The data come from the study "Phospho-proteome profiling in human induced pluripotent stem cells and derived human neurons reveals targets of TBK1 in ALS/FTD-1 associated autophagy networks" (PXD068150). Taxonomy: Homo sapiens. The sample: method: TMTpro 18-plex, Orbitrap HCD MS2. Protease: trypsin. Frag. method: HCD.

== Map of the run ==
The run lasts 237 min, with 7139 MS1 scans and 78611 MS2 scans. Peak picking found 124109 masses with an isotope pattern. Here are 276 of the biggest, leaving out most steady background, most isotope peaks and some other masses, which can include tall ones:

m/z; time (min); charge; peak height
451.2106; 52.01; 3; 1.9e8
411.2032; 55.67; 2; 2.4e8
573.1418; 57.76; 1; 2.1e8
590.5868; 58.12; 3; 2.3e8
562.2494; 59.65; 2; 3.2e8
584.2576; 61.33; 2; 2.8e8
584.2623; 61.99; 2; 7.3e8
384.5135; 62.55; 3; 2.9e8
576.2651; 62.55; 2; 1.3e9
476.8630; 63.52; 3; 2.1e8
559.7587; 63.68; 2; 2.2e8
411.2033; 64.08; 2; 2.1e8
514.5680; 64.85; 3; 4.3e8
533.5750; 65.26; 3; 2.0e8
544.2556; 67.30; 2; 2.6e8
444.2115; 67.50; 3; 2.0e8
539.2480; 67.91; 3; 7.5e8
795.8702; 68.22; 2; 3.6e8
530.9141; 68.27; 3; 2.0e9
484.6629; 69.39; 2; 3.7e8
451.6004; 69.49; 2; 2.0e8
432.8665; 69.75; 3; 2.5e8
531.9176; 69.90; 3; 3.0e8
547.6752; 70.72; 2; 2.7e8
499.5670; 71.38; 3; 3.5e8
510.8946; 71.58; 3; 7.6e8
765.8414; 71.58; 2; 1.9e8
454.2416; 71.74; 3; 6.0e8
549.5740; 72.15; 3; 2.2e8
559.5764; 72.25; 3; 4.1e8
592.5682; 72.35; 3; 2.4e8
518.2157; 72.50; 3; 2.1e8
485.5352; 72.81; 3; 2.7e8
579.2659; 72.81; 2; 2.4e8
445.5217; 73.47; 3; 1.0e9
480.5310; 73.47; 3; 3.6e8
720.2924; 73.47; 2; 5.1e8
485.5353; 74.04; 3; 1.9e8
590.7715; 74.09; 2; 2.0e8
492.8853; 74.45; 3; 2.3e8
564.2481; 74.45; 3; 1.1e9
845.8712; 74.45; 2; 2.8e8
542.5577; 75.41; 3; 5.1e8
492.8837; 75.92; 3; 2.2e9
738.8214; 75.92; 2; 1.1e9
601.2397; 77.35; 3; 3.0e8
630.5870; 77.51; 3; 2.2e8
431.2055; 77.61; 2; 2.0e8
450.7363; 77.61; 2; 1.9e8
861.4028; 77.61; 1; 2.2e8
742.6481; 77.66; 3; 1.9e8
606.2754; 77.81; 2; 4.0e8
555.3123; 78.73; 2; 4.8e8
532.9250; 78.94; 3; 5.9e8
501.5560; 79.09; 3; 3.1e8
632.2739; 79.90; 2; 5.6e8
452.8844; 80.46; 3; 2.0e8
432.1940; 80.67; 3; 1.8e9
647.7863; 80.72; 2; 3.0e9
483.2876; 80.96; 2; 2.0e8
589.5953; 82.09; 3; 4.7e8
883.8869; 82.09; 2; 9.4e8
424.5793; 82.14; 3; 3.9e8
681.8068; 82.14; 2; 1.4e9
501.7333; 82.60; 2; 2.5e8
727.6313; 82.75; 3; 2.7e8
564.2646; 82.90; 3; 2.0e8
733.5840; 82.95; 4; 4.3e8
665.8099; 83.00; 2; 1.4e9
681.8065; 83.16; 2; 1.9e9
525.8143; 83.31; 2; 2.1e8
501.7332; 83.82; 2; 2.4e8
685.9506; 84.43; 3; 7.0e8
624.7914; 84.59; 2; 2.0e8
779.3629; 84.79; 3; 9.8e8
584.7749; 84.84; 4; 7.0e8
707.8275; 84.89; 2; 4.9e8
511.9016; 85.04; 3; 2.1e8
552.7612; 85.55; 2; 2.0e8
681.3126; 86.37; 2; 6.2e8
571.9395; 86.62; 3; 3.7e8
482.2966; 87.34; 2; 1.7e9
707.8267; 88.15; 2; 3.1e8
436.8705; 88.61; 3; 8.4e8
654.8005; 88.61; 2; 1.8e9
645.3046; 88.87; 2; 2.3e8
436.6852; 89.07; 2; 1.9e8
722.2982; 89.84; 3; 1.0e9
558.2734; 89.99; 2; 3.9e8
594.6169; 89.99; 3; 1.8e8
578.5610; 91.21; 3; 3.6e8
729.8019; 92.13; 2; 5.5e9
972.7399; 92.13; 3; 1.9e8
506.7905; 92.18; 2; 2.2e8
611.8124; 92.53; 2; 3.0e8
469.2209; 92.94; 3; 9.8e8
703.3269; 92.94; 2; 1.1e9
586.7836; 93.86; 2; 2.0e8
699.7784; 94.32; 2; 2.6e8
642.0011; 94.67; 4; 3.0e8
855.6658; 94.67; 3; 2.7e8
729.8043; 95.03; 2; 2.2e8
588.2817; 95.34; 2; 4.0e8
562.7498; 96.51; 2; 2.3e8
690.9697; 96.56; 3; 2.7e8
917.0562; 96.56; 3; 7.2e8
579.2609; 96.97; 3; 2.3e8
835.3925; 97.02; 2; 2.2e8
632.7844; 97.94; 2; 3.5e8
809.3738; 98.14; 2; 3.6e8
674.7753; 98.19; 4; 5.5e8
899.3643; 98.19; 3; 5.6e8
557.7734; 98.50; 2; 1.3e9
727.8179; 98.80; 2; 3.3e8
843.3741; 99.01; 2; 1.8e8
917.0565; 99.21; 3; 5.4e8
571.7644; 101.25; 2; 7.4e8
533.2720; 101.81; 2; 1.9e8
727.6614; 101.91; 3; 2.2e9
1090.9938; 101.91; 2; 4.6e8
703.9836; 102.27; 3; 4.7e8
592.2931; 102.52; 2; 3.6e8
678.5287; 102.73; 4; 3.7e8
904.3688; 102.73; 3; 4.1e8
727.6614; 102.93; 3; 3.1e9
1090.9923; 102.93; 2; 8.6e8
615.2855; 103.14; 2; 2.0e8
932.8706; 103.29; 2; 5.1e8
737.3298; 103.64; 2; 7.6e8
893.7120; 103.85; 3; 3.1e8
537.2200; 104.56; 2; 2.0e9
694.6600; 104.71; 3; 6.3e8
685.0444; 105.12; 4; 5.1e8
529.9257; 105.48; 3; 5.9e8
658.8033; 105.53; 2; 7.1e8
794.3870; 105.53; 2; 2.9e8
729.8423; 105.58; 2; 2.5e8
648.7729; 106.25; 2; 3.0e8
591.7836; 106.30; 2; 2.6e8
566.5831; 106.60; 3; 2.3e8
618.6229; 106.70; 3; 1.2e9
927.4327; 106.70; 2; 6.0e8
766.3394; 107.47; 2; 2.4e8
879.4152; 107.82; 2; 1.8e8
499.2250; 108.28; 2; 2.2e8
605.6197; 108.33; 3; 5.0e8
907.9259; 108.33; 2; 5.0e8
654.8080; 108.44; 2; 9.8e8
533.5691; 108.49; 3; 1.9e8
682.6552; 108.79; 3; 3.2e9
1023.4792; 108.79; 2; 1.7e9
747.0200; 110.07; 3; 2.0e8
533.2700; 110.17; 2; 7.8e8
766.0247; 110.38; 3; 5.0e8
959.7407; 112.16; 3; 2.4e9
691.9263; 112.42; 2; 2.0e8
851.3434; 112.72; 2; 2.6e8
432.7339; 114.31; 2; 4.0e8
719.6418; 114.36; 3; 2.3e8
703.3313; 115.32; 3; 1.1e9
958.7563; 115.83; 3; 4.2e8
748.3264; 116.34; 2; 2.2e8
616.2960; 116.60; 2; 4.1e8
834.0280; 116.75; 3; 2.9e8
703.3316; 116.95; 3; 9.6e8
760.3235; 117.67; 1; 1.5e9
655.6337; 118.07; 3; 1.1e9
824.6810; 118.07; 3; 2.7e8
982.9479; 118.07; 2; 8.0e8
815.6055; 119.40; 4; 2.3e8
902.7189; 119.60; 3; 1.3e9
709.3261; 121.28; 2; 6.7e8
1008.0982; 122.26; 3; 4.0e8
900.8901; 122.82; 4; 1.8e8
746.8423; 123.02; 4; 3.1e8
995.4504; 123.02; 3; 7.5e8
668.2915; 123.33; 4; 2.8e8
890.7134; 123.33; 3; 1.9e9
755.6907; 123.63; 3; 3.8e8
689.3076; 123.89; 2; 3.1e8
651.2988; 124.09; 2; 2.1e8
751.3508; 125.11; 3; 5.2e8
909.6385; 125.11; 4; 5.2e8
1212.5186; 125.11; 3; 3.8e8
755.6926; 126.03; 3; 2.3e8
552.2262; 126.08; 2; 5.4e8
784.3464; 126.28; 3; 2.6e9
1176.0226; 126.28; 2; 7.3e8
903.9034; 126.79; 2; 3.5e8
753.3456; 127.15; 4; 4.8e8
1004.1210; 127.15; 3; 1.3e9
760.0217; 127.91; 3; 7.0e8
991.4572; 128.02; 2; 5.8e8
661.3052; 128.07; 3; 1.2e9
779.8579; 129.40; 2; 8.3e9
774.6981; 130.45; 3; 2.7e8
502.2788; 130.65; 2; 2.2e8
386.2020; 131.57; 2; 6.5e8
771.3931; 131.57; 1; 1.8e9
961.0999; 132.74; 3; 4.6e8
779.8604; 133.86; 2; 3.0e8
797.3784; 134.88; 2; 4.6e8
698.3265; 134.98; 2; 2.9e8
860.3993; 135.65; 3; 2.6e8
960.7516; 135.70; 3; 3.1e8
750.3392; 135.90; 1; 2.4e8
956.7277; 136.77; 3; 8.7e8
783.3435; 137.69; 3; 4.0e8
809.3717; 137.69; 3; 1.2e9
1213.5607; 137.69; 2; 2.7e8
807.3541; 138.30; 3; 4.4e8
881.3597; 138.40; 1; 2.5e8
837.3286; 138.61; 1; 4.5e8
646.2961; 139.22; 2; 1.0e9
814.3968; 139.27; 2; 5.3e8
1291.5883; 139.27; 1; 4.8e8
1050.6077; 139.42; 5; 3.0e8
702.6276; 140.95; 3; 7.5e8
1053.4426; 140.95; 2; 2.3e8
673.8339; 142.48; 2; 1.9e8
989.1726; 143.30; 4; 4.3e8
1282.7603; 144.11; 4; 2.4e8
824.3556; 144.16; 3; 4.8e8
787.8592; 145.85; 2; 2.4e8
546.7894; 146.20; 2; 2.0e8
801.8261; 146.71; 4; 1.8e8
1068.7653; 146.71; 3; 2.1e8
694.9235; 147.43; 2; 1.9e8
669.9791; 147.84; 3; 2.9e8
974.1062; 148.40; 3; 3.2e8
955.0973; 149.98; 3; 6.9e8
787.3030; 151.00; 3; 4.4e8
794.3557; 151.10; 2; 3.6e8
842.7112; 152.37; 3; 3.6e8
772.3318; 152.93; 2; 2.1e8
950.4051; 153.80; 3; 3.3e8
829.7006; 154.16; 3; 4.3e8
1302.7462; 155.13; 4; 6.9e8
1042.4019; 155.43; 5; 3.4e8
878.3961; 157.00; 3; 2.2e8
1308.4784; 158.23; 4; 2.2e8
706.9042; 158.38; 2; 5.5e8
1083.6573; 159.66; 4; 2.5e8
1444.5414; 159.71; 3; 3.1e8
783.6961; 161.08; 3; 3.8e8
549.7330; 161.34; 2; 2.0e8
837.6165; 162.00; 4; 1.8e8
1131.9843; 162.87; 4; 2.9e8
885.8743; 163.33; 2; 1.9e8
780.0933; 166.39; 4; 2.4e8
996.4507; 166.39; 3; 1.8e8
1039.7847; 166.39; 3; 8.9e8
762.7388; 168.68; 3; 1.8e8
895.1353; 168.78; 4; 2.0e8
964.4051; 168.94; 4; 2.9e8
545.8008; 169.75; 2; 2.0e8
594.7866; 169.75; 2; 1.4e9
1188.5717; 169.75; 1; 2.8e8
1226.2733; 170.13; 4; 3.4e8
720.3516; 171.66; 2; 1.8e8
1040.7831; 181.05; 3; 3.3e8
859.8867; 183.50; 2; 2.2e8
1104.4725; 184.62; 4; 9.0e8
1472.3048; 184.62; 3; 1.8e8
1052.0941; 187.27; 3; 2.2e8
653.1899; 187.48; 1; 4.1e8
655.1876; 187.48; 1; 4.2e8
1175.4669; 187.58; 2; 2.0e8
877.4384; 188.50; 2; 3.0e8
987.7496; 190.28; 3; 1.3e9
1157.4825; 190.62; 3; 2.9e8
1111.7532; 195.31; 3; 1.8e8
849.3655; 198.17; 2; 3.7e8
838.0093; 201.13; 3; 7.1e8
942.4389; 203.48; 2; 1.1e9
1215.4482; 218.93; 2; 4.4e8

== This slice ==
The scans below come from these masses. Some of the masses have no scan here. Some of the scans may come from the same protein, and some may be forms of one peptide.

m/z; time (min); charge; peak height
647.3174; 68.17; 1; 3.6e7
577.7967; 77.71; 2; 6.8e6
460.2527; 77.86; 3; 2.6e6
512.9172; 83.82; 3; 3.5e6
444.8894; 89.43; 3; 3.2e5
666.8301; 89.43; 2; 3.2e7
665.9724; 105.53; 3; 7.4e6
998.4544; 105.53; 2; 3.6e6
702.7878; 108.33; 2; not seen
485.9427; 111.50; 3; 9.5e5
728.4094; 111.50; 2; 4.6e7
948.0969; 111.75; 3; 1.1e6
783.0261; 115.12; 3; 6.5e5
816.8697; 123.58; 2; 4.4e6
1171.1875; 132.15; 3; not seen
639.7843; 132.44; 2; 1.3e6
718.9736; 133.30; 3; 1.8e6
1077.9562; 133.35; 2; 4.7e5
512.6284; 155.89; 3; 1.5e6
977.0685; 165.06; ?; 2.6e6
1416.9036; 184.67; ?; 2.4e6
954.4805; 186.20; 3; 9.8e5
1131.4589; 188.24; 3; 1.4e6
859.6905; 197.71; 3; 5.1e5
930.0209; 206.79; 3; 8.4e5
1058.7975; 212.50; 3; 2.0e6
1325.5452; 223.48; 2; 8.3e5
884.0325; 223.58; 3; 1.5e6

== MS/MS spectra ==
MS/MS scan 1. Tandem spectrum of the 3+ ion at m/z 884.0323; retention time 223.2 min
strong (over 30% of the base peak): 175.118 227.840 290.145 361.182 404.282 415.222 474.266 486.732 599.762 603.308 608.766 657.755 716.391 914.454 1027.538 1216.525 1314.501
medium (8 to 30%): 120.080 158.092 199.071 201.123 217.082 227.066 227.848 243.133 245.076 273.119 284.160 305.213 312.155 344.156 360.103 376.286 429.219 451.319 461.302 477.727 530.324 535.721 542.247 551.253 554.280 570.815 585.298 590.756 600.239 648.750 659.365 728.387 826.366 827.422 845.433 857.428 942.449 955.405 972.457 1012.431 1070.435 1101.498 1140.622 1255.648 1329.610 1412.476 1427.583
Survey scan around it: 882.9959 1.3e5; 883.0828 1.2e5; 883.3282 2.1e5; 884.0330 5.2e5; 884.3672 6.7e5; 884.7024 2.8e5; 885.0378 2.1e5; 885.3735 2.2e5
Possible peptides:
- [TMTpro]-VGS[Phospho]ES[Phospho]EDEDLLS[Phospho]ELELADR	very high, 98%
Source protein: snRNA-activating protein complex subunit 4 (SNAPC4, Q5SXM2)
Matched peaks: y1-NH3+ at 158.092, y1+ at 175.118, internal ED-CO at 217.082, internal ED-H2O at 227.066, internal EL at 243.133, internal ED at 245.076, y2-NH3+ at 273.119, y2+ at 290.145, tag ion at 305.213, y3-NH3+ at 344.156, internal DED at 360.103, y3+ at 361.182, a1+ at 376.286, b1+ at 404.282, b2+ at 461.302, y4+ at 474.266, b3-H3PO4+ at 530.324, y10-H3PO4++ at 570.815, y5-H2O+ at 585.298, y5+ at 603.308, b4-H3PO4+ at 659.365, y6+ at 716.391, b5-H3PO4+ at 826.366, y7-H2O+ at 827.422, y7+ at 845.433, y8-H3PO4+ at 914.454, b6-H3PO4+ at 955.405, y8+ at 1012.431, y9-H3PO4+ at 1027.538, b7-H3PO4+ at 1070.435, y10-H3PO4+ at 1140.622, y11-H3PO4+ at 1255.648, b9-H3PO4+ at 1314.501, b9+ at 1412.476, b10-H3PO4+ at 1427.583

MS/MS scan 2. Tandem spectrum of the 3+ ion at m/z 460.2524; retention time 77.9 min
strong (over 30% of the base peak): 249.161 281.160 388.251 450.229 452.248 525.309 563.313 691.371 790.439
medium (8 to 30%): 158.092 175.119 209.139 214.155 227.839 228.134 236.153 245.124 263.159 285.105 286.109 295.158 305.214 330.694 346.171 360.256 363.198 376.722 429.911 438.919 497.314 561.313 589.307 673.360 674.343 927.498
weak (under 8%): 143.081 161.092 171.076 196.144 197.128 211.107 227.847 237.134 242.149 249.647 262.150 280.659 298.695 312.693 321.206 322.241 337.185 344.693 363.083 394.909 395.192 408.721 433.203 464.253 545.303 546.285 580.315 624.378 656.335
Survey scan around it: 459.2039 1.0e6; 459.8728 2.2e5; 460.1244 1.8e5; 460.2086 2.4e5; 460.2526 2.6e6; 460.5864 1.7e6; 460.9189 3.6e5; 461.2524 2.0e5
Possible peptides:
- [TMTpro]-M[Oxidation]HVQLSTSR	very high, 99%
Source protein: RNA-binding protein 4B (RBM4B, Q9BQ04) (or a close relative)
Matched peaks: y1-NH3+ at 158.092, y1+ at 175.119, internal HV-CO at 209.139, internal QL-CO at 214.155, internal VQ at 228.134, internal HV at 237.134, internal QL at 242.149, y2-NH3+ at 245.124, y2+ at 262.150, b2++ at 295.158, tag ion at 305.214, y6-H2O++ at 337.185, b3++ at 344.693, y3-NH3+ at 346.171, y3+ at 363.198, b4++ at 408.721, y4-NH3+ at 433.203, parent-CH4SO+++ at 438.919, y4+ at 450.229, b1+ at 452.248, y8++ at 464.253, b2-CH4SO+ at 525.309, y5-H2O+ at 545.303, y5-NH3+ at 546.285, a2+ at 561.313, y5+ at 563.313, b2+ at 589.307, b3-CH4SO+ at 624.378, y6-H2O+ at 673.360, y6-NH3+ at 674.343, y6+ at 691.371, y7+ at 790.439, y8+ at 927.498

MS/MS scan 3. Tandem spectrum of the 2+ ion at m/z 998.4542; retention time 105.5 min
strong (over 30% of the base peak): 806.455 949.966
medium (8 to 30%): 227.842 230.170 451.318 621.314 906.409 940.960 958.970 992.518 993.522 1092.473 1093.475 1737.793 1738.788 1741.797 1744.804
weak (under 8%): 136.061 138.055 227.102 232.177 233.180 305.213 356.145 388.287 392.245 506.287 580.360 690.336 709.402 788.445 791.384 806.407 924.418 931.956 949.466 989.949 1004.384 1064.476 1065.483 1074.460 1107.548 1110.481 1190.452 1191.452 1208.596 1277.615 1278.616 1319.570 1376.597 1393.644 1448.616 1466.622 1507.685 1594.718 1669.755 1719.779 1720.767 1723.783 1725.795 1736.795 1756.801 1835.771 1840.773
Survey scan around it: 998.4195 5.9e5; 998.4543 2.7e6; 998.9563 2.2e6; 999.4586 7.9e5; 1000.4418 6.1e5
Possible peptides:
- [TMTpro]-SNDS[Phospho]TDGEPEEK[TMTpro]	very high, 98%
Source protein: TATA-binding protein-associated factor 172 (BTAF1, O14981)
Matched peaks: tag ion at 305.213, internal EPE at 356.145, b1+ at 392.245, y1+ at 451.318, b2+ at 506.287, y2+ at 580.360, b3+ at 621.314, b4-H3PO4+ at 690.336, y3+ at 709.402, y4-H2O+ at 788.445, b5-H3PO4+ at 791.384, y4+ at 806.455, b6-H3PO4+ at 906.409, parent-H3PO4++ at 949.466, y6+ at 992.518, y6+ isotope at 993.522, b6+ at 1004.384, b8-H3PO4+ at 1092.473, b8-H3PO4+ isotope at 1093.475, y7+ at 1107.548, b8+ at 1190.452, b8+ isotope at 1191.452, y8+ at 1208.596, y9-H3PO4+ at 1277.615

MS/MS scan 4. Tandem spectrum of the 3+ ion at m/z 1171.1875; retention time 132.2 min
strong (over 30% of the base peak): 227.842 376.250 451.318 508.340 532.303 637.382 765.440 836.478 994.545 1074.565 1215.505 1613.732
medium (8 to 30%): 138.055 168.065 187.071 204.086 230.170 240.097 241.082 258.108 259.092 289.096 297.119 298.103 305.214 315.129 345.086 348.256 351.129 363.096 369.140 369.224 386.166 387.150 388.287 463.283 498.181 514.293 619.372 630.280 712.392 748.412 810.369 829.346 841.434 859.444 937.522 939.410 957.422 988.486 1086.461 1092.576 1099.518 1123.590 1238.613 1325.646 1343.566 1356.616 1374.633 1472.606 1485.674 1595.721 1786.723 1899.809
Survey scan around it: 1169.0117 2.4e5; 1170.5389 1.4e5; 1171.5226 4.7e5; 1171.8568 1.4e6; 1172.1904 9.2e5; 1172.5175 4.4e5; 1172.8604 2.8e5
Possible peptides: no reliable match

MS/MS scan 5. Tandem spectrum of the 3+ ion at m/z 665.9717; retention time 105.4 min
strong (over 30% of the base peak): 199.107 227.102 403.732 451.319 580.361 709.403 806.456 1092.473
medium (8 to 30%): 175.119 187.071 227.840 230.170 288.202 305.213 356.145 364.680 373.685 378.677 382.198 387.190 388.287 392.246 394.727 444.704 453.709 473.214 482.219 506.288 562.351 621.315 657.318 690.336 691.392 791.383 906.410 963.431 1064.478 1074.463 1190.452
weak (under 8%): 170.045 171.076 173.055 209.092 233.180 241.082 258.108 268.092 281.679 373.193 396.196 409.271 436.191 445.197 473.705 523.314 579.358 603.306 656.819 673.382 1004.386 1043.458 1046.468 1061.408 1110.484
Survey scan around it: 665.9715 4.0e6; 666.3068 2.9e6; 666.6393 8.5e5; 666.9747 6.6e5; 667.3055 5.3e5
Same neutral mass as scan 3, in a different charge state and at about the same time. The peaks in common include scan 3's b2+, b3+, b6+, b8+, y1+, y2+, y3+ and y4+.
Possible peptides:
- [TMTpro]-SNDS[Phospho]TDGEPEEK[TMTpro]	high, 85%
- [TMTpro]-SNDST[Phospho]DGEPEEK[TMTpro]	very low, 10%
The fragments leave the site open.
Source protein: TATA-binding protein-associated factor 172 (BTAF1, O14981)
Matched peaks under the best match: internal DG at 173.055, internal GE at 187.071, internal EP-CO at 199.107, internal EP-H2O at 209.092, internal EP at 227.102, y2-H2O++ at 281.679, tag ion at 305.213, internal EPE at 356.145, b1+ at 392.246, y4-H2O++ at 394.727, y4++ at 403.732, y1+ at 451.319, b2+ at 506.288, y2-H2O+ at 562.351, y2+ at 580.361, b3-H2O+ at 603.306, b3+ at 621.315, b4-H3PO4+ at 690.336, y3-H2O+ at 691.392, y3+ at 709.403, b5-H3PO4+ at 791.383, y4+ at 806.456, b6-H3PO4+ at 906.410, b7-H3PO4+ at 963.431, b6+ at 1004.386, b7+ at 1061.408, b8-H3PO4+ at 1092.473, b8+ at 1190.452

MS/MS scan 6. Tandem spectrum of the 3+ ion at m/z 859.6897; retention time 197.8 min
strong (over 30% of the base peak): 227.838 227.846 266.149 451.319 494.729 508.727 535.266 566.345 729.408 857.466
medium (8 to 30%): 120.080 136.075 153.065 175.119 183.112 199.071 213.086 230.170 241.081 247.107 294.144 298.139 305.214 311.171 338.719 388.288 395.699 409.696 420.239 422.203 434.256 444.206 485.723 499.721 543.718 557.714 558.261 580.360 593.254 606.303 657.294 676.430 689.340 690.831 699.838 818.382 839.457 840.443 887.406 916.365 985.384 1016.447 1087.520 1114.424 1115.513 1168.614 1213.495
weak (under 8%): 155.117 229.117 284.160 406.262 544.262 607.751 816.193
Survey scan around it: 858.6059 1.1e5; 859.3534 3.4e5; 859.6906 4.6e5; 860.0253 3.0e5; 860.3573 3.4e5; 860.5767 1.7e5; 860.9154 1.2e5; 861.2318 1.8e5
Possible peptides:
- [TMTpro]-DDAT[Phospho]ES[Phospho]EVES[Phospho]LQYDK[TMTpro]	very high, 99%
Source protein: Centrosomal protein of 120 kDa (CEP120, Q8N960)
Matched peaks: imm. Y at 136.075, tag ion at 305.214, b1+ at 420.239, y1+ at 451.319, b2+ at 535.266, y2+ at 566.345, b3+ at 606.303, b4-H3PO4+ at 689.340, y3+ at 729.408, b5-H3PO4+ at 818.382, y4-H2O+ at 839.457, y4-NH3+ at 840.443, y4+ at 857.466, b5+ at 916.365, b6-H3PO4+ at 985.384, b7-H3PO4+ at 1114.424, y7-H3PO4+ at 1168.614, b8-H3PO4+ at 1213.495

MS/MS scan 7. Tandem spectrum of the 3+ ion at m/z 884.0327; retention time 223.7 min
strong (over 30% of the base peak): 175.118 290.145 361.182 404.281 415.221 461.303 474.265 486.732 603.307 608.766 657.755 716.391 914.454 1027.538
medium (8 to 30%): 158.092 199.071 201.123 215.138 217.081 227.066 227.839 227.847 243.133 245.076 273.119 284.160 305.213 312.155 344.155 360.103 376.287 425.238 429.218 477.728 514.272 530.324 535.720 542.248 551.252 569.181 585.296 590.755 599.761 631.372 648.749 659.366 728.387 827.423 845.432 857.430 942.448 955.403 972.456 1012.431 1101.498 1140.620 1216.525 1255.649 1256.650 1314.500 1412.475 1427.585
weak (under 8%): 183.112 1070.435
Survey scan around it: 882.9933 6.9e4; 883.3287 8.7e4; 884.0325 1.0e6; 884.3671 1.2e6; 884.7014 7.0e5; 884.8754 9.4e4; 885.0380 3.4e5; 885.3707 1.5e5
Same precursor as scan 1. Recurring here: scan 1's y1+, y2+, y3+, y4+, y5+, y6+, y7+ and y8+.
Possible peptides:
- [TMTpro]-VGS[Phospho]ES[Phospho]EDEDLLS[Phospho]ELELADR	very high, 98%
Source protein: snRNA-activating protein complex subunit 4 (SNAPC4, Q5SXM2)
Matched peaks: y1-NH3+ at 158.092, y1+ at 175.118, internal EL-CO at 215.138, internal ED-CO at 217.081, internal ED-H2O at 227.066, internal EL at 243.133, internal ED at 245.076, y2-NH3+ at 273.119, y2+ at 290.145, tag ion at 305.213, y3-NH3+ at 344.155, internal DED at 360.103, y3+ at 361.182, a1+ at 376.287, b1+ at 404.281, b2+ at 461.303, y4+ at 474.265, y9-H3PO4++ at 514.272, b3-H3PO4+ at 530.324, y5-H2O+ at 585.296, y5+ at 603.307, b4-H3PO4+ at 659.366, y6+ at 716.391, y7-H2O+ at 827.423, y7+ at 845.432, y8-H3PO4+ at 914.454, b6-H3PO4+ at 955.403, y8+ at 1012.431, y9-H3PO4+ at 1027.538, b7-H3PO4+ at 1070.435, y10-H3PO4+ at 1140.620, y11-H3PO4+ at 1255.649, y11-H3PO4+ isotope at 1256.650, b9-H3PO4+ at 1314.500, b9+ at 1412.475, b10-H3PO4+ at 1427.585

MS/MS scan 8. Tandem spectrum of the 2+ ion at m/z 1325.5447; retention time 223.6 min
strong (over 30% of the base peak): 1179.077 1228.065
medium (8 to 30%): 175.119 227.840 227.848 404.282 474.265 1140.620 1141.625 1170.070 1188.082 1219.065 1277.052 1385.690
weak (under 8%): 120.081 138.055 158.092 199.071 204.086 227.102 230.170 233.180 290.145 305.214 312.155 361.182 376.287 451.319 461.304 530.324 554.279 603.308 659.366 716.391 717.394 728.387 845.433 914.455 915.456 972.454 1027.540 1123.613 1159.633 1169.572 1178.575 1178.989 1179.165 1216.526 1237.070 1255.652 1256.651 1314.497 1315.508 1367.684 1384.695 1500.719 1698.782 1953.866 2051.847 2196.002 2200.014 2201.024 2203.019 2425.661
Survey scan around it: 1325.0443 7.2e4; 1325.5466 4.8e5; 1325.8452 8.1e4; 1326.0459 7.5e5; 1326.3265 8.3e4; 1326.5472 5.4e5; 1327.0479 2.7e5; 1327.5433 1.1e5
The same neutral mass as scan 1, in a different charge state and at about the same time. Shared peaks include scan 1's b2+, y1+, y2+, y3+, y4+, y5+, y6+ and y7+.
Possible peptides:
- [TMTpro]-VGS[Phospho]ES[Phospho]EDEDLLS[Phospho]ELELADR	very high, 98%
Source protein: snRNA-activating protein complex subunit 4 (SNAPC4, Q5SXM2)
Matched peaks: y1-NH3+ at 158.092, y1+ at 175.119, y2+ at 290.145, tag ion at 305.214, y3+ at 361.182, a1+ at 376.287, b1+ at 404.282, b2+ at 461.304, y4+ at 474.265, b3-H3PO4+ at 530.324, y5+ at 603.308, b4-H3PO4+ at 659.366, y6+ at 716.391, y7+ at 845.433, y8-H3PO4+ at 914.455, y9-H3PO4+ at 1027.540, y10-H3PO4+ at 1140.620, y10-H3PO4+ isotope at 1141.625, y11-H3PO4+ at 1255.652, b9-H3PO4+ at 1314.497, b9-H3PO4+ isotope at 1315.508, y12-H3PO4+ at 1384.695

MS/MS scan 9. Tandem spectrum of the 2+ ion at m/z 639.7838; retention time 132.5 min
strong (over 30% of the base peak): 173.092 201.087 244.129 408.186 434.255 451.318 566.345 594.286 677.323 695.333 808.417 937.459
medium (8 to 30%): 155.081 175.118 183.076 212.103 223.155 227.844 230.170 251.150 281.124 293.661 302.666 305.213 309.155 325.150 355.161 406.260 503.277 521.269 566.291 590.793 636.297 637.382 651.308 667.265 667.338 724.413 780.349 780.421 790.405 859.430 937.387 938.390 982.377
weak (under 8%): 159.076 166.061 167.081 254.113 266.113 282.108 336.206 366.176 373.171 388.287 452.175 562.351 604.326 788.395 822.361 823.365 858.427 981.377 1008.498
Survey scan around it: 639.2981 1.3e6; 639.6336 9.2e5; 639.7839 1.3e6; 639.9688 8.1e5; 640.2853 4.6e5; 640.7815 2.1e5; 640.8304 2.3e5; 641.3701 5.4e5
Possible peptides:
- [TMTpro]-EC[Carbamidomethyl]TIEAT[Phospho]A	moderate, 80%
Source protein: CCHC-type zinc finger nucleic acid binding protein (CNBP, P62633), if the peptide is right
Matched peaks: y2-H3PO4+ at 173.092, internal EA-H2O at 183.076, internal EA at 201.087, y3-H3PO4+ at 244.129, tag ion at 305.213, y4-H3PO4+ at 373.171, a1+ at 406.260, b1+ at 434.255, a2+ at 566.291, parent-H3PO4++ at 590.793, b2+ at 594.286, y6-H2O+ at 667.265, a3+ at 667.338, b3-H2O+ at 677.323, b3+ at 695.333, a4+ at 780.421, b4-H2O+ at 790.405, b4+ at 808.417, b5+ at 937.459, b6+ at 1008.498

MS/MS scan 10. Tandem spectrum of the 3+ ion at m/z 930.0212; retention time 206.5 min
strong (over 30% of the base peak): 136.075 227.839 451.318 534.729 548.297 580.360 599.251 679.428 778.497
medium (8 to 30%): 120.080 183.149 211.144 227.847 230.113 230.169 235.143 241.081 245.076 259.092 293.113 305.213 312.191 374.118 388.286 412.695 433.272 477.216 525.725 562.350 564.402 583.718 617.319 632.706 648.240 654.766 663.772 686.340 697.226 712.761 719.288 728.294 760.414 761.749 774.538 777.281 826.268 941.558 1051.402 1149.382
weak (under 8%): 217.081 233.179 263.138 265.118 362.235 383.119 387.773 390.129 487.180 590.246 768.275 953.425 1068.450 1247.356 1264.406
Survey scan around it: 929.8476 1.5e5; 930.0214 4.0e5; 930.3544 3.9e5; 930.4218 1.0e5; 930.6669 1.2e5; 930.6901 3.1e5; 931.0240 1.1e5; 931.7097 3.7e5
Possible peptides: unidentified

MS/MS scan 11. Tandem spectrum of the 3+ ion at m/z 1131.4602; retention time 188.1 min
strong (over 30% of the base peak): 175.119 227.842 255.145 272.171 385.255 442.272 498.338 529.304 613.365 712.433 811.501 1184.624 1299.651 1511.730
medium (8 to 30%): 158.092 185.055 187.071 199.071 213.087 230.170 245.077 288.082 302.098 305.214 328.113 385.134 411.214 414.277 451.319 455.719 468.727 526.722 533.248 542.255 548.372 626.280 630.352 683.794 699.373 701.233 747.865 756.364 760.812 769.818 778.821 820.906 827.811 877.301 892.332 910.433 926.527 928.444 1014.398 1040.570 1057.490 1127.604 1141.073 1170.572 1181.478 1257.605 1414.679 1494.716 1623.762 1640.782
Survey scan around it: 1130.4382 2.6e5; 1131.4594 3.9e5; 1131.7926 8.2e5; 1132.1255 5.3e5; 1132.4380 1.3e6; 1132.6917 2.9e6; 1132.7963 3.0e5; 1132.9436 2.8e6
Possible peptides:
- [TMTpro]-HSTS[Phospho]GT[Phospho]DEGEDGDEPDDGSNDVVDLLPR	high, 90%
- [TMTpro]-HST[Phospho]SGT[Phospho]DEGEDGDEPDDGSNDVVDLLPR	very low, 5%
The fragments leave the site open.
Source protein: Cytoskeleton-associated protein 5 (CKAP5, Q14008)
Matched peaks under the best match: y1-NH3+ at 158.092, y1+ at 175.119, internal EG at 187.071, internal PD at 213.087, internal DE at 245.077, y2-NH3+ at 255.145, y2+ at 272.171, internal DGD at 288.082, internal DEG at 302.098, tag ion at 305.214, internal PDD at 328.113, internal PDDG at 385.134, y3+ at 385.255, a1+ at 414.277, b1+ at 442.272, y4+ at 498.338, b7-H3PO4++ at 526.722, b2+ at 529.304, y5+ at 613.365, b3+ at 630.352, b4-H3PO4+ at 699.373, y6+ at 712.433, y14++ at 756.364, y7+ at 811.501, b13-H3PO4++ at 827.811, b14-H3PO4++ at 892.332, y8+ at 926.527, y9+ at 1040.570, y10+ at 1127.604, b8-H3PO4+ at 1181.478, y11+ at 1184.624, y12+ at 1299.651, y13+ at 1414.679, y14-NH3+ at 1494.716, y14+ at 1511.730, y15+ at 1640.782

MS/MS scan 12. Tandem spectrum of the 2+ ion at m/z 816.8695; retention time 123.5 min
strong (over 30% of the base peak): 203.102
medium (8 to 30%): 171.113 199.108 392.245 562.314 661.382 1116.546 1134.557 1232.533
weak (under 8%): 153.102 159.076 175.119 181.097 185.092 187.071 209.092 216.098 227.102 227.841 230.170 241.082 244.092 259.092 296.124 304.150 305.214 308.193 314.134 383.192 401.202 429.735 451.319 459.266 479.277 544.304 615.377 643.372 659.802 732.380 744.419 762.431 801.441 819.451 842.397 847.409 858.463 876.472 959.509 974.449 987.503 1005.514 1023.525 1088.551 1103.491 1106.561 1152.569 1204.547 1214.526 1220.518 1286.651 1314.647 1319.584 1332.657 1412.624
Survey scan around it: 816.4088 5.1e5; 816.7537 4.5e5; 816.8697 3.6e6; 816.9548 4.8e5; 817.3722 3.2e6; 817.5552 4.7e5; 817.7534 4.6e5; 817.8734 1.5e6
Possible peptides:
- [TMTpro]-SST[Phospho]VTGGEEPTPS	high, 95%
Source protein: E3 ubiquitin-protein ligase NEDD4-like (NEDD4L, Q96PU5)
Matched peaks: internal TG at 159.076, internal PT-CO at 171.113, internal PT-H2O at 181.097, y2-H2O+ at 185.092, internal GE at 187.071, internal PT at 199.108, y2+ at 203.102, internal EP-H2O at 209.092, internal TGG at 216.098, internal EP at 227.102, internal EE-H2O at 241.082, internal GGE at 244.092, internal EE at 259.092, y3+ at 304.150, tag ion at 305.214, y4-H2O+ at 383.192, b1+ at 392.245, y4+ at 401.202, b2+ at 479.277, b3-H3PO4+ at 562.314, b4-H3PO4+ at 661.382, b5-H3PO4+ at 762.431, b6-H3PO4+ at 819.451, b5-H2O+ at 842.397, b7-H3PO4+ at 876.472, b7+ at 974.449, b8-H3PO4+ at 1005.514, b8+ at 1103.491, b9-H3PO4+ at 1134.557, b9-H2O+ at 1214.526, b9+ at 1232.533, b11-H3PO4+ at 1332.657, b11-H2O+ at 1412.624

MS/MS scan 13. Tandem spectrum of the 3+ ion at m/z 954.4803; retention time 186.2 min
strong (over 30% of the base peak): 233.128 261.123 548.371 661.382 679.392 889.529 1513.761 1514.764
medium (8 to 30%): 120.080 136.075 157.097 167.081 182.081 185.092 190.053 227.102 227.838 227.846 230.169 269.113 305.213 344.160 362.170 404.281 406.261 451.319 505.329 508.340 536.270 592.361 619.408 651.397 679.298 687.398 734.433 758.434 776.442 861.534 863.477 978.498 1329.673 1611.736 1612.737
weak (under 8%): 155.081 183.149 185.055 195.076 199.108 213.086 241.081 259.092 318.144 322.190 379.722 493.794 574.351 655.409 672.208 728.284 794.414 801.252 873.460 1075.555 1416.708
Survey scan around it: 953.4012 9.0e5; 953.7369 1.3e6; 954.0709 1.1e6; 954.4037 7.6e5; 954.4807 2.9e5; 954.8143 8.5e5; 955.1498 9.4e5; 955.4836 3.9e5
Possible peptides:
- [TMTpro]-TVSSPIPYTPSPSSSRPIS[Phospho]PGLSY	low, 55%
- [TMTpro]-TVSSPIPYTPSPSSS[Phospho]RPISPGLSY	very low, 15%
- [TMTpro]-TVSSPIPYTPSPSS[Phospho]SRPISPGLSY	very low, 10%
- [TMTpro]-TVSSPIPYTPSPS[Phospho]SSRPISPGLSY	very low, 10%
The fragments leave the site open.
Source protein: Coiled-coil domain-containing protein 6 (CCDC6, Q16204)
Matched peaks under the best match: imm. Y at 136.075, y1+ at 182.081, y2+ at 269.113, tag ion at 305.213, internal PYT-H2O at 344.160, internal PYT at 362.170, b1+ at 406.261, b2+ at 505.329, y5+ at 536.270, b3-H2O+ at 574.351, b3+ at 592.361, a4+ at 651.397, b4-H2O+ at 661.382, b4+ at 679.392, b5-H2O+ at 758.434, b5+ at 776.442, a6+ at 861.534, b6+ at 889.529, y13-H3PO4+ at 1329.673, y14-H3PO4+ at 1416.708, y15-H3PO4+ at 1513.761, y15-H3PO4+ isotope at 1514.764, y15+ at 1611.736, y15+ isotope at 1612.737

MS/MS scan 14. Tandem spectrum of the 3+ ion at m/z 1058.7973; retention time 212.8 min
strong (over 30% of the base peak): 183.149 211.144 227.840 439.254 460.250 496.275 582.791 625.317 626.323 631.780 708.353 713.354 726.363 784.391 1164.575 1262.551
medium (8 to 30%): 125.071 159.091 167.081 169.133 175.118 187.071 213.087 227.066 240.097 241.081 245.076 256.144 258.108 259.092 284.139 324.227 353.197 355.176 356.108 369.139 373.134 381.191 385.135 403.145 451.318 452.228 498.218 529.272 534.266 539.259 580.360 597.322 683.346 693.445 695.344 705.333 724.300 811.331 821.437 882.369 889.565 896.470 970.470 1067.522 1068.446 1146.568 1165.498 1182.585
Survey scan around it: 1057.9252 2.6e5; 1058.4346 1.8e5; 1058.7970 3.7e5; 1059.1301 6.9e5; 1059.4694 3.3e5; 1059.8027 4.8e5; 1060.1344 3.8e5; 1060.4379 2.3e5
Possible peptides: no confident match

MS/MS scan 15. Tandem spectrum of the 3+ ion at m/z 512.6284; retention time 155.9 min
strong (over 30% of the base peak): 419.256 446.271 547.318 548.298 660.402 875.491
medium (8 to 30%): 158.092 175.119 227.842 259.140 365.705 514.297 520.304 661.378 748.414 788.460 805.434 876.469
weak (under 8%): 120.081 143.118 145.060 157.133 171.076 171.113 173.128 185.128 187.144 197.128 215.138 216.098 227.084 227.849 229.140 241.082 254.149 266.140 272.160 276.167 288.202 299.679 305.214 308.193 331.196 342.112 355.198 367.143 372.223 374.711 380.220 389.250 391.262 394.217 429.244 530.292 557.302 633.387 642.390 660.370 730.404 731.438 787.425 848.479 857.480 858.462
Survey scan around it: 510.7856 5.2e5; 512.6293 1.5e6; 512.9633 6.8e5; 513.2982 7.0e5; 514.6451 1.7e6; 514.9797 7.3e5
Possible peptides:
- [TMTpro]-NELSGALTGLTR	very high, 99%
Source protein: Threonine--tRNA ligase 1, cytoplasmic (TARS1, P26639)
Matched peaks: internal GL-CO at 143.118, internal SG at 145.060, internal AL-CO at 157.133, y1-NH3+ at 158.092, internal GL at 171.113, y1+ at 175.119, internal AL at 185.128, internal LT-CO at 187.144, internal LT-H2O at 197.128, internal LT at 215.138, internal SGA at 216.098, internal LTG-H2O at 254.149, y2-NH3+ at 259.140, internal LTG at 272.160, y2+ at 276.167, tag ion at 305.214, y3-NH3+ at 372.223, y3+ at 389.250, a1+ at 391.262, b1+ at 419.256, y4-NH3+ at 429.244, y4+ at 446.271, a2+ at 520.304, b2-H2O+ at 530.292, y5+ at 547.318, b2+ at 548.298, a3+ at 633.387, y6-H2O+ at 642.390, y6+ at 660.402, b3+ at 661.378, b4-H2O+ at 730.404, y7+ at 731.438, b4+ at 748.414, b5-H2O+ at 787.425, y8+ at 788.460, b5+ at 805.434, a6+ at 848.479, y9-H2O+ at 857.480, b6-H2O+ at 858.462, y9+ at 875.491, b6+ at 876.469

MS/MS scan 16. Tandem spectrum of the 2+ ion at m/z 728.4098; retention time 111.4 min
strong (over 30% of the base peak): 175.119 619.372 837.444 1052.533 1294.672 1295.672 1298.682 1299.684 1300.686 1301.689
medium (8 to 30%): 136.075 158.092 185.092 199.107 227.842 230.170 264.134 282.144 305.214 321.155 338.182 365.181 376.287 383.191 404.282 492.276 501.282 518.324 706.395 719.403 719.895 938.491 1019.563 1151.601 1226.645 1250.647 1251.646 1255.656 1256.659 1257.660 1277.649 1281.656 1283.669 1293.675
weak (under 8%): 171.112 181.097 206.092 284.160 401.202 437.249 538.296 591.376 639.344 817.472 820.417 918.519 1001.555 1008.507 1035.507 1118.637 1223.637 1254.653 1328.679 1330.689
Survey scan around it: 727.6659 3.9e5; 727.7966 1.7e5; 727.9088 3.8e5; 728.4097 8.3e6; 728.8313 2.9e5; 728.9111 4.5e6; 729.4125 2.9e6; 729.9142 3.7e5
Possible peptides:
- [TMTpro]-VNTPTTTVYR	very high, 99%
Source protein: Threonine--tRNA ligase 1, cytoplasmic (TARS1, P26639)
Matched peaks: imm. Y at 136.075, y1-NH3+ at 158.092, y1+ at 175.119, tag ion at 305.214, y2-NH3+ at 321.155, y2+ at 338.182, a1+ at 376.287, internal TPTT at 401.202, b1+ at 404.282, y3+ at 437.249, b2+ at 518.324, y4+ at 538.296, a3+ at 591.376, b3+ at 619.372, y5+ at 639.344, parent-H2O++ at 719.403, parent-NH3++ at 719.895, b5+ at 817.472, y7-NH3+ at 820.417, y7+ at 837.444, b6+ at 918.519, y8+ at 938.491, b7-H2O+ at 1001.555, b7+ at 1019.563, y9-NH3+ at 1035.507, y9+ at 1052.533, b8+ at 1118.637

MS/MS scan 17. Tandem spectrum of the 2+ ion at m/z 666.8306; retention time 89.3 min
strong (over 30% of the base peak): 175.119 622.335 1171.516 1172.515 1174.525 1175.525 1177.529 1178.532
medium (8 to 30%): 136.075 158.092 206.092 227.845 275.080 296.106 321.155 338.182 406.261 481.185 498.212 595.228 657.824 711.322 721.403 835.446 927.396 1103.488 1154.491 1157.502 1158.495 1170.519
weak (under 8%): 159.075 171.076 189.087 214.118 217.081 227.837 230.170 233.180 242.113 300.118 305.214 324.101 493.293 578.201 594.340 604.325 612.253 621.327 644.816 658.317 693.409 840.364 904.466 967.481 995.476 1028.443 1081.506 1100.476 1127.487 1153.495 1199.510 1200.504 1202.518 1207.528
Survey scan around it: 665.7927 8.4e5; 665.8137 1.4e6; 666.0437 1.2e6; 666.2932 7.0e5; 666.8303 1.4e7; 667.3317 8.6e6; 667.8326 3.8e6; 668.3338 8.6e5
Possible peptides:
- [TMTpro]-TSEVNC[Carbamidomethyl]YR	very high, 99%
Source protein: CCHC-type zinc finger nucleic acid binding protein (CNBP, P62633)
Matched peaks: imm. Y at 136.075, y1-NH3+ at 158.092, y1+ at 175.119, tag ion at 305.214, y2-NH3+ at 321.155, y2+ at 338.182, b1+ at 406.261, y3-NH3+ at 481.185, b2+ at 493.293, y3+ at 498.212, a3+ at 594.340, y4-NH3+ at 595.228, b3-H2O+ at 604.325, y4+ at 612.253, b3+ at 622.335, parent-H2O++ at 657.824, parent-NH3++ at 658.317, a4+ at 693.409, y5+ at 711.322, b4+ at 721.403, b5+ at 835.446, y6+ at 840.364, y7+ at 927.396, a6+ at 967.481, b6+ at 995.476

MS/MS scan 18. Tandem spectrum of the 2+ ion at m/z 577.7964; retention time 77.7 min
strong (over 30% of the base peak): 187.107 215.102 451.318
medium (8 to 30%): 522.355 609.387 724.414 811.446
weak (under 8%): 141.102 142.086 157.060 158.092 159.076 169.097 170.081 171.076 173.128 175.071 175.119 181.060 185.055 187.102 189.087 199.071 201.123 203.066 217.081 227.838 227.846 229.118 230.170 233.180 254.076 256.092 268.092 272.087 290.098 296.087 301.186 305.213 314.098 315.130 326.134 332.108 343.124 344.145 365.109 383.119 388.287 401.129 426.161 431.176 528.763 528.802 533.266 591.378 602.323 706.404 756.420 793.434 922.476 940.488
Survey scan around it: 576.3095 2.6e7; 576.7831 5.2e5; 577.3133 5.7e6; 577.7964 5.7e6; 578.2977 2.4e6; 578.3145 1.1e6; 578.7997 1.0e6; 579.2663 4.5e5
Possible peptides:
- DVESDSAK[TMTpro]	very high, 99%
Source protein: Protein disulfide-isomerase (P4HB, P07237)
Matched peaks: internal SA at 159.076, internal SD-CO at 175.071, internal SD-H2O at 185.055, a2+ at 187.107, internal ES-CO at 189.087, internal ES-H2O at 199.071, internal VE-CO at 201.123, internal SD at 203.066, b2+ at 215.102, internal ES at 217.081, internal VE at 229.118, internal SDS-H2O at 272.087, internal SDS at 290.098, tag ion at 305.213, internal ESD-H2O at 314.098, b3-H2O+ at 326.134, internal ESD at 332.108, b3+ at 344.145, b4+ at 431.176, y1+ at 451.318, y2+ at 522.355, y3-H2O+ at 591.378, y3+ at 609.387, y4-H2O+ at 706.404, y4+ at 724.414, y5-H2O+ at 793.434, y5+ at 811.446, y6-H2O+ at 922.476, y6+ at 940.488

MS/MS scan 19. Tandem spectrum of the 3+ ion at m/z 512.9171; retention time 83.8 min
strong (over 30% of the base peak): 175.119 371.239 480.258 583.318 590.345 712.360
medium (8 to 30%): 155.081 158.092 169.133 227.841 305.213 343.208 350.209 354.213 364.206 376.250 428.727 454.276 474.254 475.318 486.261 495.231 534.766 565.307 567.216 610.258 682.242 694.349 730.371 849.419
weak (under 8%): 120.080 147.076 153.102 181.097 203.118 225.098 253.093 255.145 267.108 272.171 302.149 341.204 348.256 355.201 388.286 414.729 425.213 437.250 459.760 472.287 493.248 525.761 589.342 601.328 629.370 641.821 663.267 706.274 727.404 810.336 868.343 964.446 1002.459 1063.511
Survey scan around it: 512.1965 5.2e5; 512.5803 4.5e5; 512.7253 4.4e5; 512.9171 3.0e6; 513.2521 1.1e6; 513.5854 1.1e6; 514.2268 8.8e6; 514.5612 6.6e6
Possible peptides:
- [TMTpro]-AVDHEET[Phospho]PVR	very high, 99%
Source protein: Discoidin, CUB and LCCL domain-containing protein 2 (DCBLD2, Q96PD2)
Matched peaks: y1-NH3+ at 158.092, y1+ at 175.119, internal DH-CO at 225.098, internal DH at 253.093, internal HE at 267.108, tag ion at 305.213, a1+ at 348.256, y3-NH3+ at 354.213, b4-H2O++ at 355.201, b4++ at 364.206, y3+ at 371.239, b1+ at 376.250, y7-H3PO4++ at 425.213, b5++ at 428.727, y4-H3PO4+ at 454.276, b2+ at 475.318, parent-H3PO4+++ at 480.258, b6++ at 493.248, b7-H3PO4++ at 534.766, y5-H3PO4+ at 583.318, b3+ at 590.345, y6-H3PO4+ at 712.360, b4+ at 727.404, y6+ at 810.336, y7-H3PO4+ at 849.419, y8-H3PO4+ at 964.446, y9-H3PO4+ at 1063.511

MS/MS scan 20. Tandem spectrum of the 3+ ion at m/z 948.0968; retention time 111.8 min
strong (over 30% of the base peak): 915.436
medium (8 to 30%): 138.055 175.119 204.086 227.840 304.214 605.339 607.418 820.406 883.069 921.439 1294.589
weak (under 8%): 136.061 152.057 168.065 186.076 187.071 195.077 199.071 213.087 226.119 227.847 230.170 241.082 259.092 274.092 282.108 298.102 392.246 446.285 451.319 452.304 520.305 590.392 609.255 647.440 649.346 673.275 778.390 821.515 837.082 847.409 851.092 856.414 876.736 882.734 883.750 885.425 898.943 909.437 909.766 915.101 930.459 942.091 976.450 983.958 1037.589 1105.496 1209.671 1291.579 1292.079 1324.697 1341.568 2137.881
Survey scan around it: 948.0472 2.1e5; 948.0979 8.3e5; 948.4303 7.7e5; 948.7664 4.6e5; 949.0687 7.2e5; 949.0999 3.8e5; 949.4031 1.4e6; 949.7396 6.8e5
Possible peptides:
- [TMTpro]-SQEES[Phospho]EEGEEDATSEVDK[TMTpro]R	very high, 99%
Source protein: Secretogranin-1 (CHGB, P05060)
Matched peaks: y1+ at 175.119, internal EG at 187.071, internal EE-H2O at 241.082, internal EE at 259.092, y2++ at 304.214, b1+ at 392.246, b2+ at 520.305, y2-NH3+ at 590.392, y8++ at 605.339, y2+ at 607.418, b3+ at 649.346, b4+ at 778.390, y12++ at 820.406, y4+ at 821.515, b5-H3PO4+ at 847.409, parent-H3PO4+++ at 915.436, parent-H2O+++ at 942.091, b6-H3PO4+ at 976.450, y15-H3PO4++ at 983.958, y6+ at 1037.589, b7-H3PO4+ at 1105.496, y8+ at 1209.671, y9+ at 1324.697, b17-H3PO4+ at 2137.881

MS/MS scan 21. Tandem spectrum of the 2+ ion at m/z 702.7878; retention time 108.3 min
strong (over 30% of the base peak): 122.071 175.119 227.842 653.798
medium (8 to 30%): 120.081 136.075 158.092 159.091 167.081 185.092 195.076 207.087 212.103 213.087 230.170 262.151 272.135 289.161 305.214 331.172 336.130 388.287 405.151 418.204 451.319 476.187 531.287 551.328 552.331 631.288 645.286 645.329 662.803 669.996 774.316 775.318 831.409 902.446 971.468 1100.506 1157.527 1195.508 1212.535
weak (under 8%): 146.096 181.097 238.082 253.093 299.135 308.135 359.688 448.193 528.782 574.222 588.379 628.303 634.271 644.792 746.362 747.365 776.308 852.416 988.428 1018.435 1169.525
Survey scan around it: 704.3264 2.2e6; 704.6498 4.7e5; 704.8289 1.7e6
Possible peptides: none found

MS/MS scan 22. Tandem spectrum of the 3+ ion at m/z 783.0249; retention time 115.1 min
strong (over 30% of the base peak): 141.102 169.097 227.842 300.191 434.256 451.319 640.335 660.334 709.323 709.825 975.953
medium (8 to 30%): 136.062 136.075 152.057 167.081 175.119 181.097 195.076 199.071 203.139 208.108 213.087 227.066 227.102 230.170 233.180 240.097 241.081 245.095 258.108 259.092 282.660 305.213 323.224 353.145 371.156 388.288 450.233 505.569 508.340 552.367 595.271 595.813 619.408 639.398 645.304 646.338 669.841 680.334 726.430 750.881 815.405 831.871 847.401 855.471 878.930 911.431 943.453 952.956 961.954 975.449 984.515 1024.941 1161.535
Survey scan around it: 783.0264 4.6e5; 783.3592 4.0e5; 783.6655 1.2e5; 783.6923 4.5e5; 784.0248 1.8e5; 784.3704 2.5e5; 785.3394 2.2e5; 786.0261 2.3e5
Possible peptides:
- [TMTpro]-EHS[Phospho]PRPAEEPM[Oxidation]EQEPAL	high, 90%
Source protein: Histone deacetylase 5 (HDAC5, Q9UQL6)
Matched peaks: y2+ at 203.139, y3+ at 300.191, tag ion at 305.213, b1+ at 434.256, b8-H3PO4++ at 595.813, b3-H3PO4+ at 640.335, b9-H3PO4++ at 660.334, internal PRPAEE at 680.334, b9++ at 709.323, b9++ isotope at 709.825, b14-H3PO4++ at 975.449

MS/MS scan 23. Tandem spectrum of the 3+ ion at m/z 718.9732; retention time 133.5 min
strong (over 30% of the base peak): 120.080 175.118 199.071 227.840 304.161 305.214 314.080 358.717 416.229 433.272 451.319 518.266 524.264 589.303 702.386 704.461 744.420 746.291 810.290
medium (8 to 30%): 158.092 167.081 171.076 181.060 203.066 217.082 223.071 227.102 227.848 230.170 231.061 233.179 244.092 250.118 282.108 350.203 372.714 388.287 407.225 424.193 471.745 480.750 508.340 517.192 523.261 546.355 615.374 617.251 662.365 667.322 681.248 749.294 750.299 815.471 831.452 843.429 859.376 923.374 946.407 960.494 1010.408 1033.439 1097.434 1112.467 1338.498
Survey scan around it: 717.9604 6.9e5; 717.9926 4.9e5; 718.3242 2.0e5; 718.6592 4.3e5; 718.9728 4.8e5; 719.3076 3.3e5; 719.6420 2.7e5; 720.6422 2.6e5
Possible peptides:
- [TMTpro]-QLS[Phospho]ESESSLEM[Oxidation]DDER	high, 95%
Source protein: Coiled-coil domain-containing protein 6 (CCDC6, Q16204)
Matched peaks: y1-NH3+ at 158.092, y1+ at 175.118, y2+ at 304.161, tag ion at 305.214, b1+ at 433.272, y4-NH3+ at 517.192, b2+ at 546.355, b3-H3PO4+ at 615.374, y5-CH4SO+ at 617.251, y5+ at 681.248, b4-H3PO4+ at 744.420, y6-CH4SO+ at 746.291, y6+ at 810.290, b5-H3PO4+ at 831.452, y7-CH4SO+ at 859.376, y7+ at 923.374, y8-CH4SO+ at 946.407, b6-H3PO4+ at 960.494, y8+ at 1010.408, y9-CH4SO+ at 1033.439, y9+ at 1097.434

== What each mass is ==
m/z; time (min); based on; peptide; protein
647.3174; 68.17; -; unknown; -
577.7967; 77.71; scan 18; DVESDSAK[TMTpro]; P4HB
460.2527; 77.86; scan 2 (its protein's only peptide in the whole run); [TMTpro]-M[Oxidation]HVQLSTSR; RBM4B (or a close relative) (rests on one peptide)
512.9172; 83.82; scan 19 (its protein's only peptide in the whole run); [TMTpro]-AVDHEET[Phospho]PVR; DCBLD2 (rests on one peptide)
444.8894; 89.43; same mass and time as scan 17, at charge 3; [TMTpro]-TSEVNC[Carbamidomethyl]YR; CNBP
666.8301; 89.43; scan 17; [TMTpro]-TSEVNC[Carbamidomethyl]YR; CNBP
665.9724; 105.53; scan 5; [TMTpro]-SNDS[Phospho]TDGEPEEK[TMTpro] (site uncertain); BTAF1
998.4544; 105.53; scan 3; [TMTpro]-SNDS[Phospho]TDGEPEEK[TMTpro]; BTAF1
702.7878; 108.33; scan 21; unknown; -
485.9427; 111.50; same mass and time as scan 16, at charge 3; [TMTpro]-VNTPTTTVYR; TARS1
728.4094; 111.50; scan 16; [TMTpro]-VNTPTTTVYR; TARS1
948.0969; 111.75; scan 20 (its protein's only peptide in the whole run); [TMTpro]-SQEES[Phospho]EEGEEDATSEVDK[TMTpro]R; CHGB (rests on one peptide)
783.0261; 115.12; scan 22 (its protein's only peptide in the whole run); [TMTpro]-EHS[Phospho]PRPAEEPM[Oxidation]EQEPAL; HDAC5 (rests on one peptide)
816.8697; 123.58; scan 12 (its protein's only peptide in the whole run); [TMTpro]-SST[Phospho]VTGGEEPTPS; NEDD4L (rests on one peptide)
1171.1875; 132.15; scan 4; unknown; -
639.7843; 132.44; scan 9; [TMTpro]-EC[Carbamidomethyl]TIEAT[Phospho]A (uncertain); CNBP, if the peptide is right
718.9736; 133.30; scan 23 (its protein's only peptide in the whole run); [TMTpro]-QLS[Phospho]ESESSLEM[Oxidation]DDER; CCDC6 (rests on one peptide)
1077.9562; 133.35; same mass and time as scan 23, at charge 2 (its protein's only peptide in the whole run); [TMTpro]-QLS[Phospho]ESESSLEM[Oxidation]DDER; CCDC6 (rests on one peptide)
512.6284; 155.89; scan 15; [TMTpro]-NELSGALTGLTR; TARS1
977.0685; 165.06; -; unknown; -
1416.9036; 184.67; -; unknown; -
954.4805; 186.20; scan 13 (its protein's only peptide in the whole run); [TMTpro]-TVSSPIPYTPSPSSSRPIS[Phospho]PGLSY (site uncertain); CCDC6 (rests on one peptide)
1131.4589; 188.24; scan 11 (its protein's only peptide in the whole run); [TMTpro]-HSTS[Phospho]GT[Phospho]DEGEDGDEPDDGSNDVVDLLPR (site uncertain); CKAP5 (rests on one peptide)
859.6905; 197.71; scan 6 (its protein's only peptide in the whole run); [TMTpro]-DDAT[Phospho]ES[Phospho]EVES[Phospho]LQYDK[TMTpro]; CEP120 (rests on one peptide)
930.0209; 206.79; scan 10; unknown; -
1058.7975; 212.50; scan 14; unknown; -
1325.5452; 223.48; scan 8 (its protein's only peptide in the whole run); [TMTpro]-VGS[Phospho]ES[Phospho]EDEDLLS[Phospho]ELELADR; SNAPC4 (rests on one peptide)
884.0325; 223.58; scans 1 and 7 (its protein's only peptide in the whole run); [TMTpro]-VGS[Phospho]ES[Phospho]EDEDLLS[Phospho]ELELADR; SNAPC4 (rests on one peptide)

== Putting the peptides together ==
- Scans 13 and 23: 2 peptides of Coiled-coil domain-containing protein 6 (CCDC6, Q16204). These scans cover residues 321-335 and 349-372 of its 474 residues.
- Scans 15 and 16: 2 peptides of Threonine--tRNA ligase 1, cytoplasmic (TARS1, P26639). These scans cover residues 244-253 and 443-454 of its 723 residues.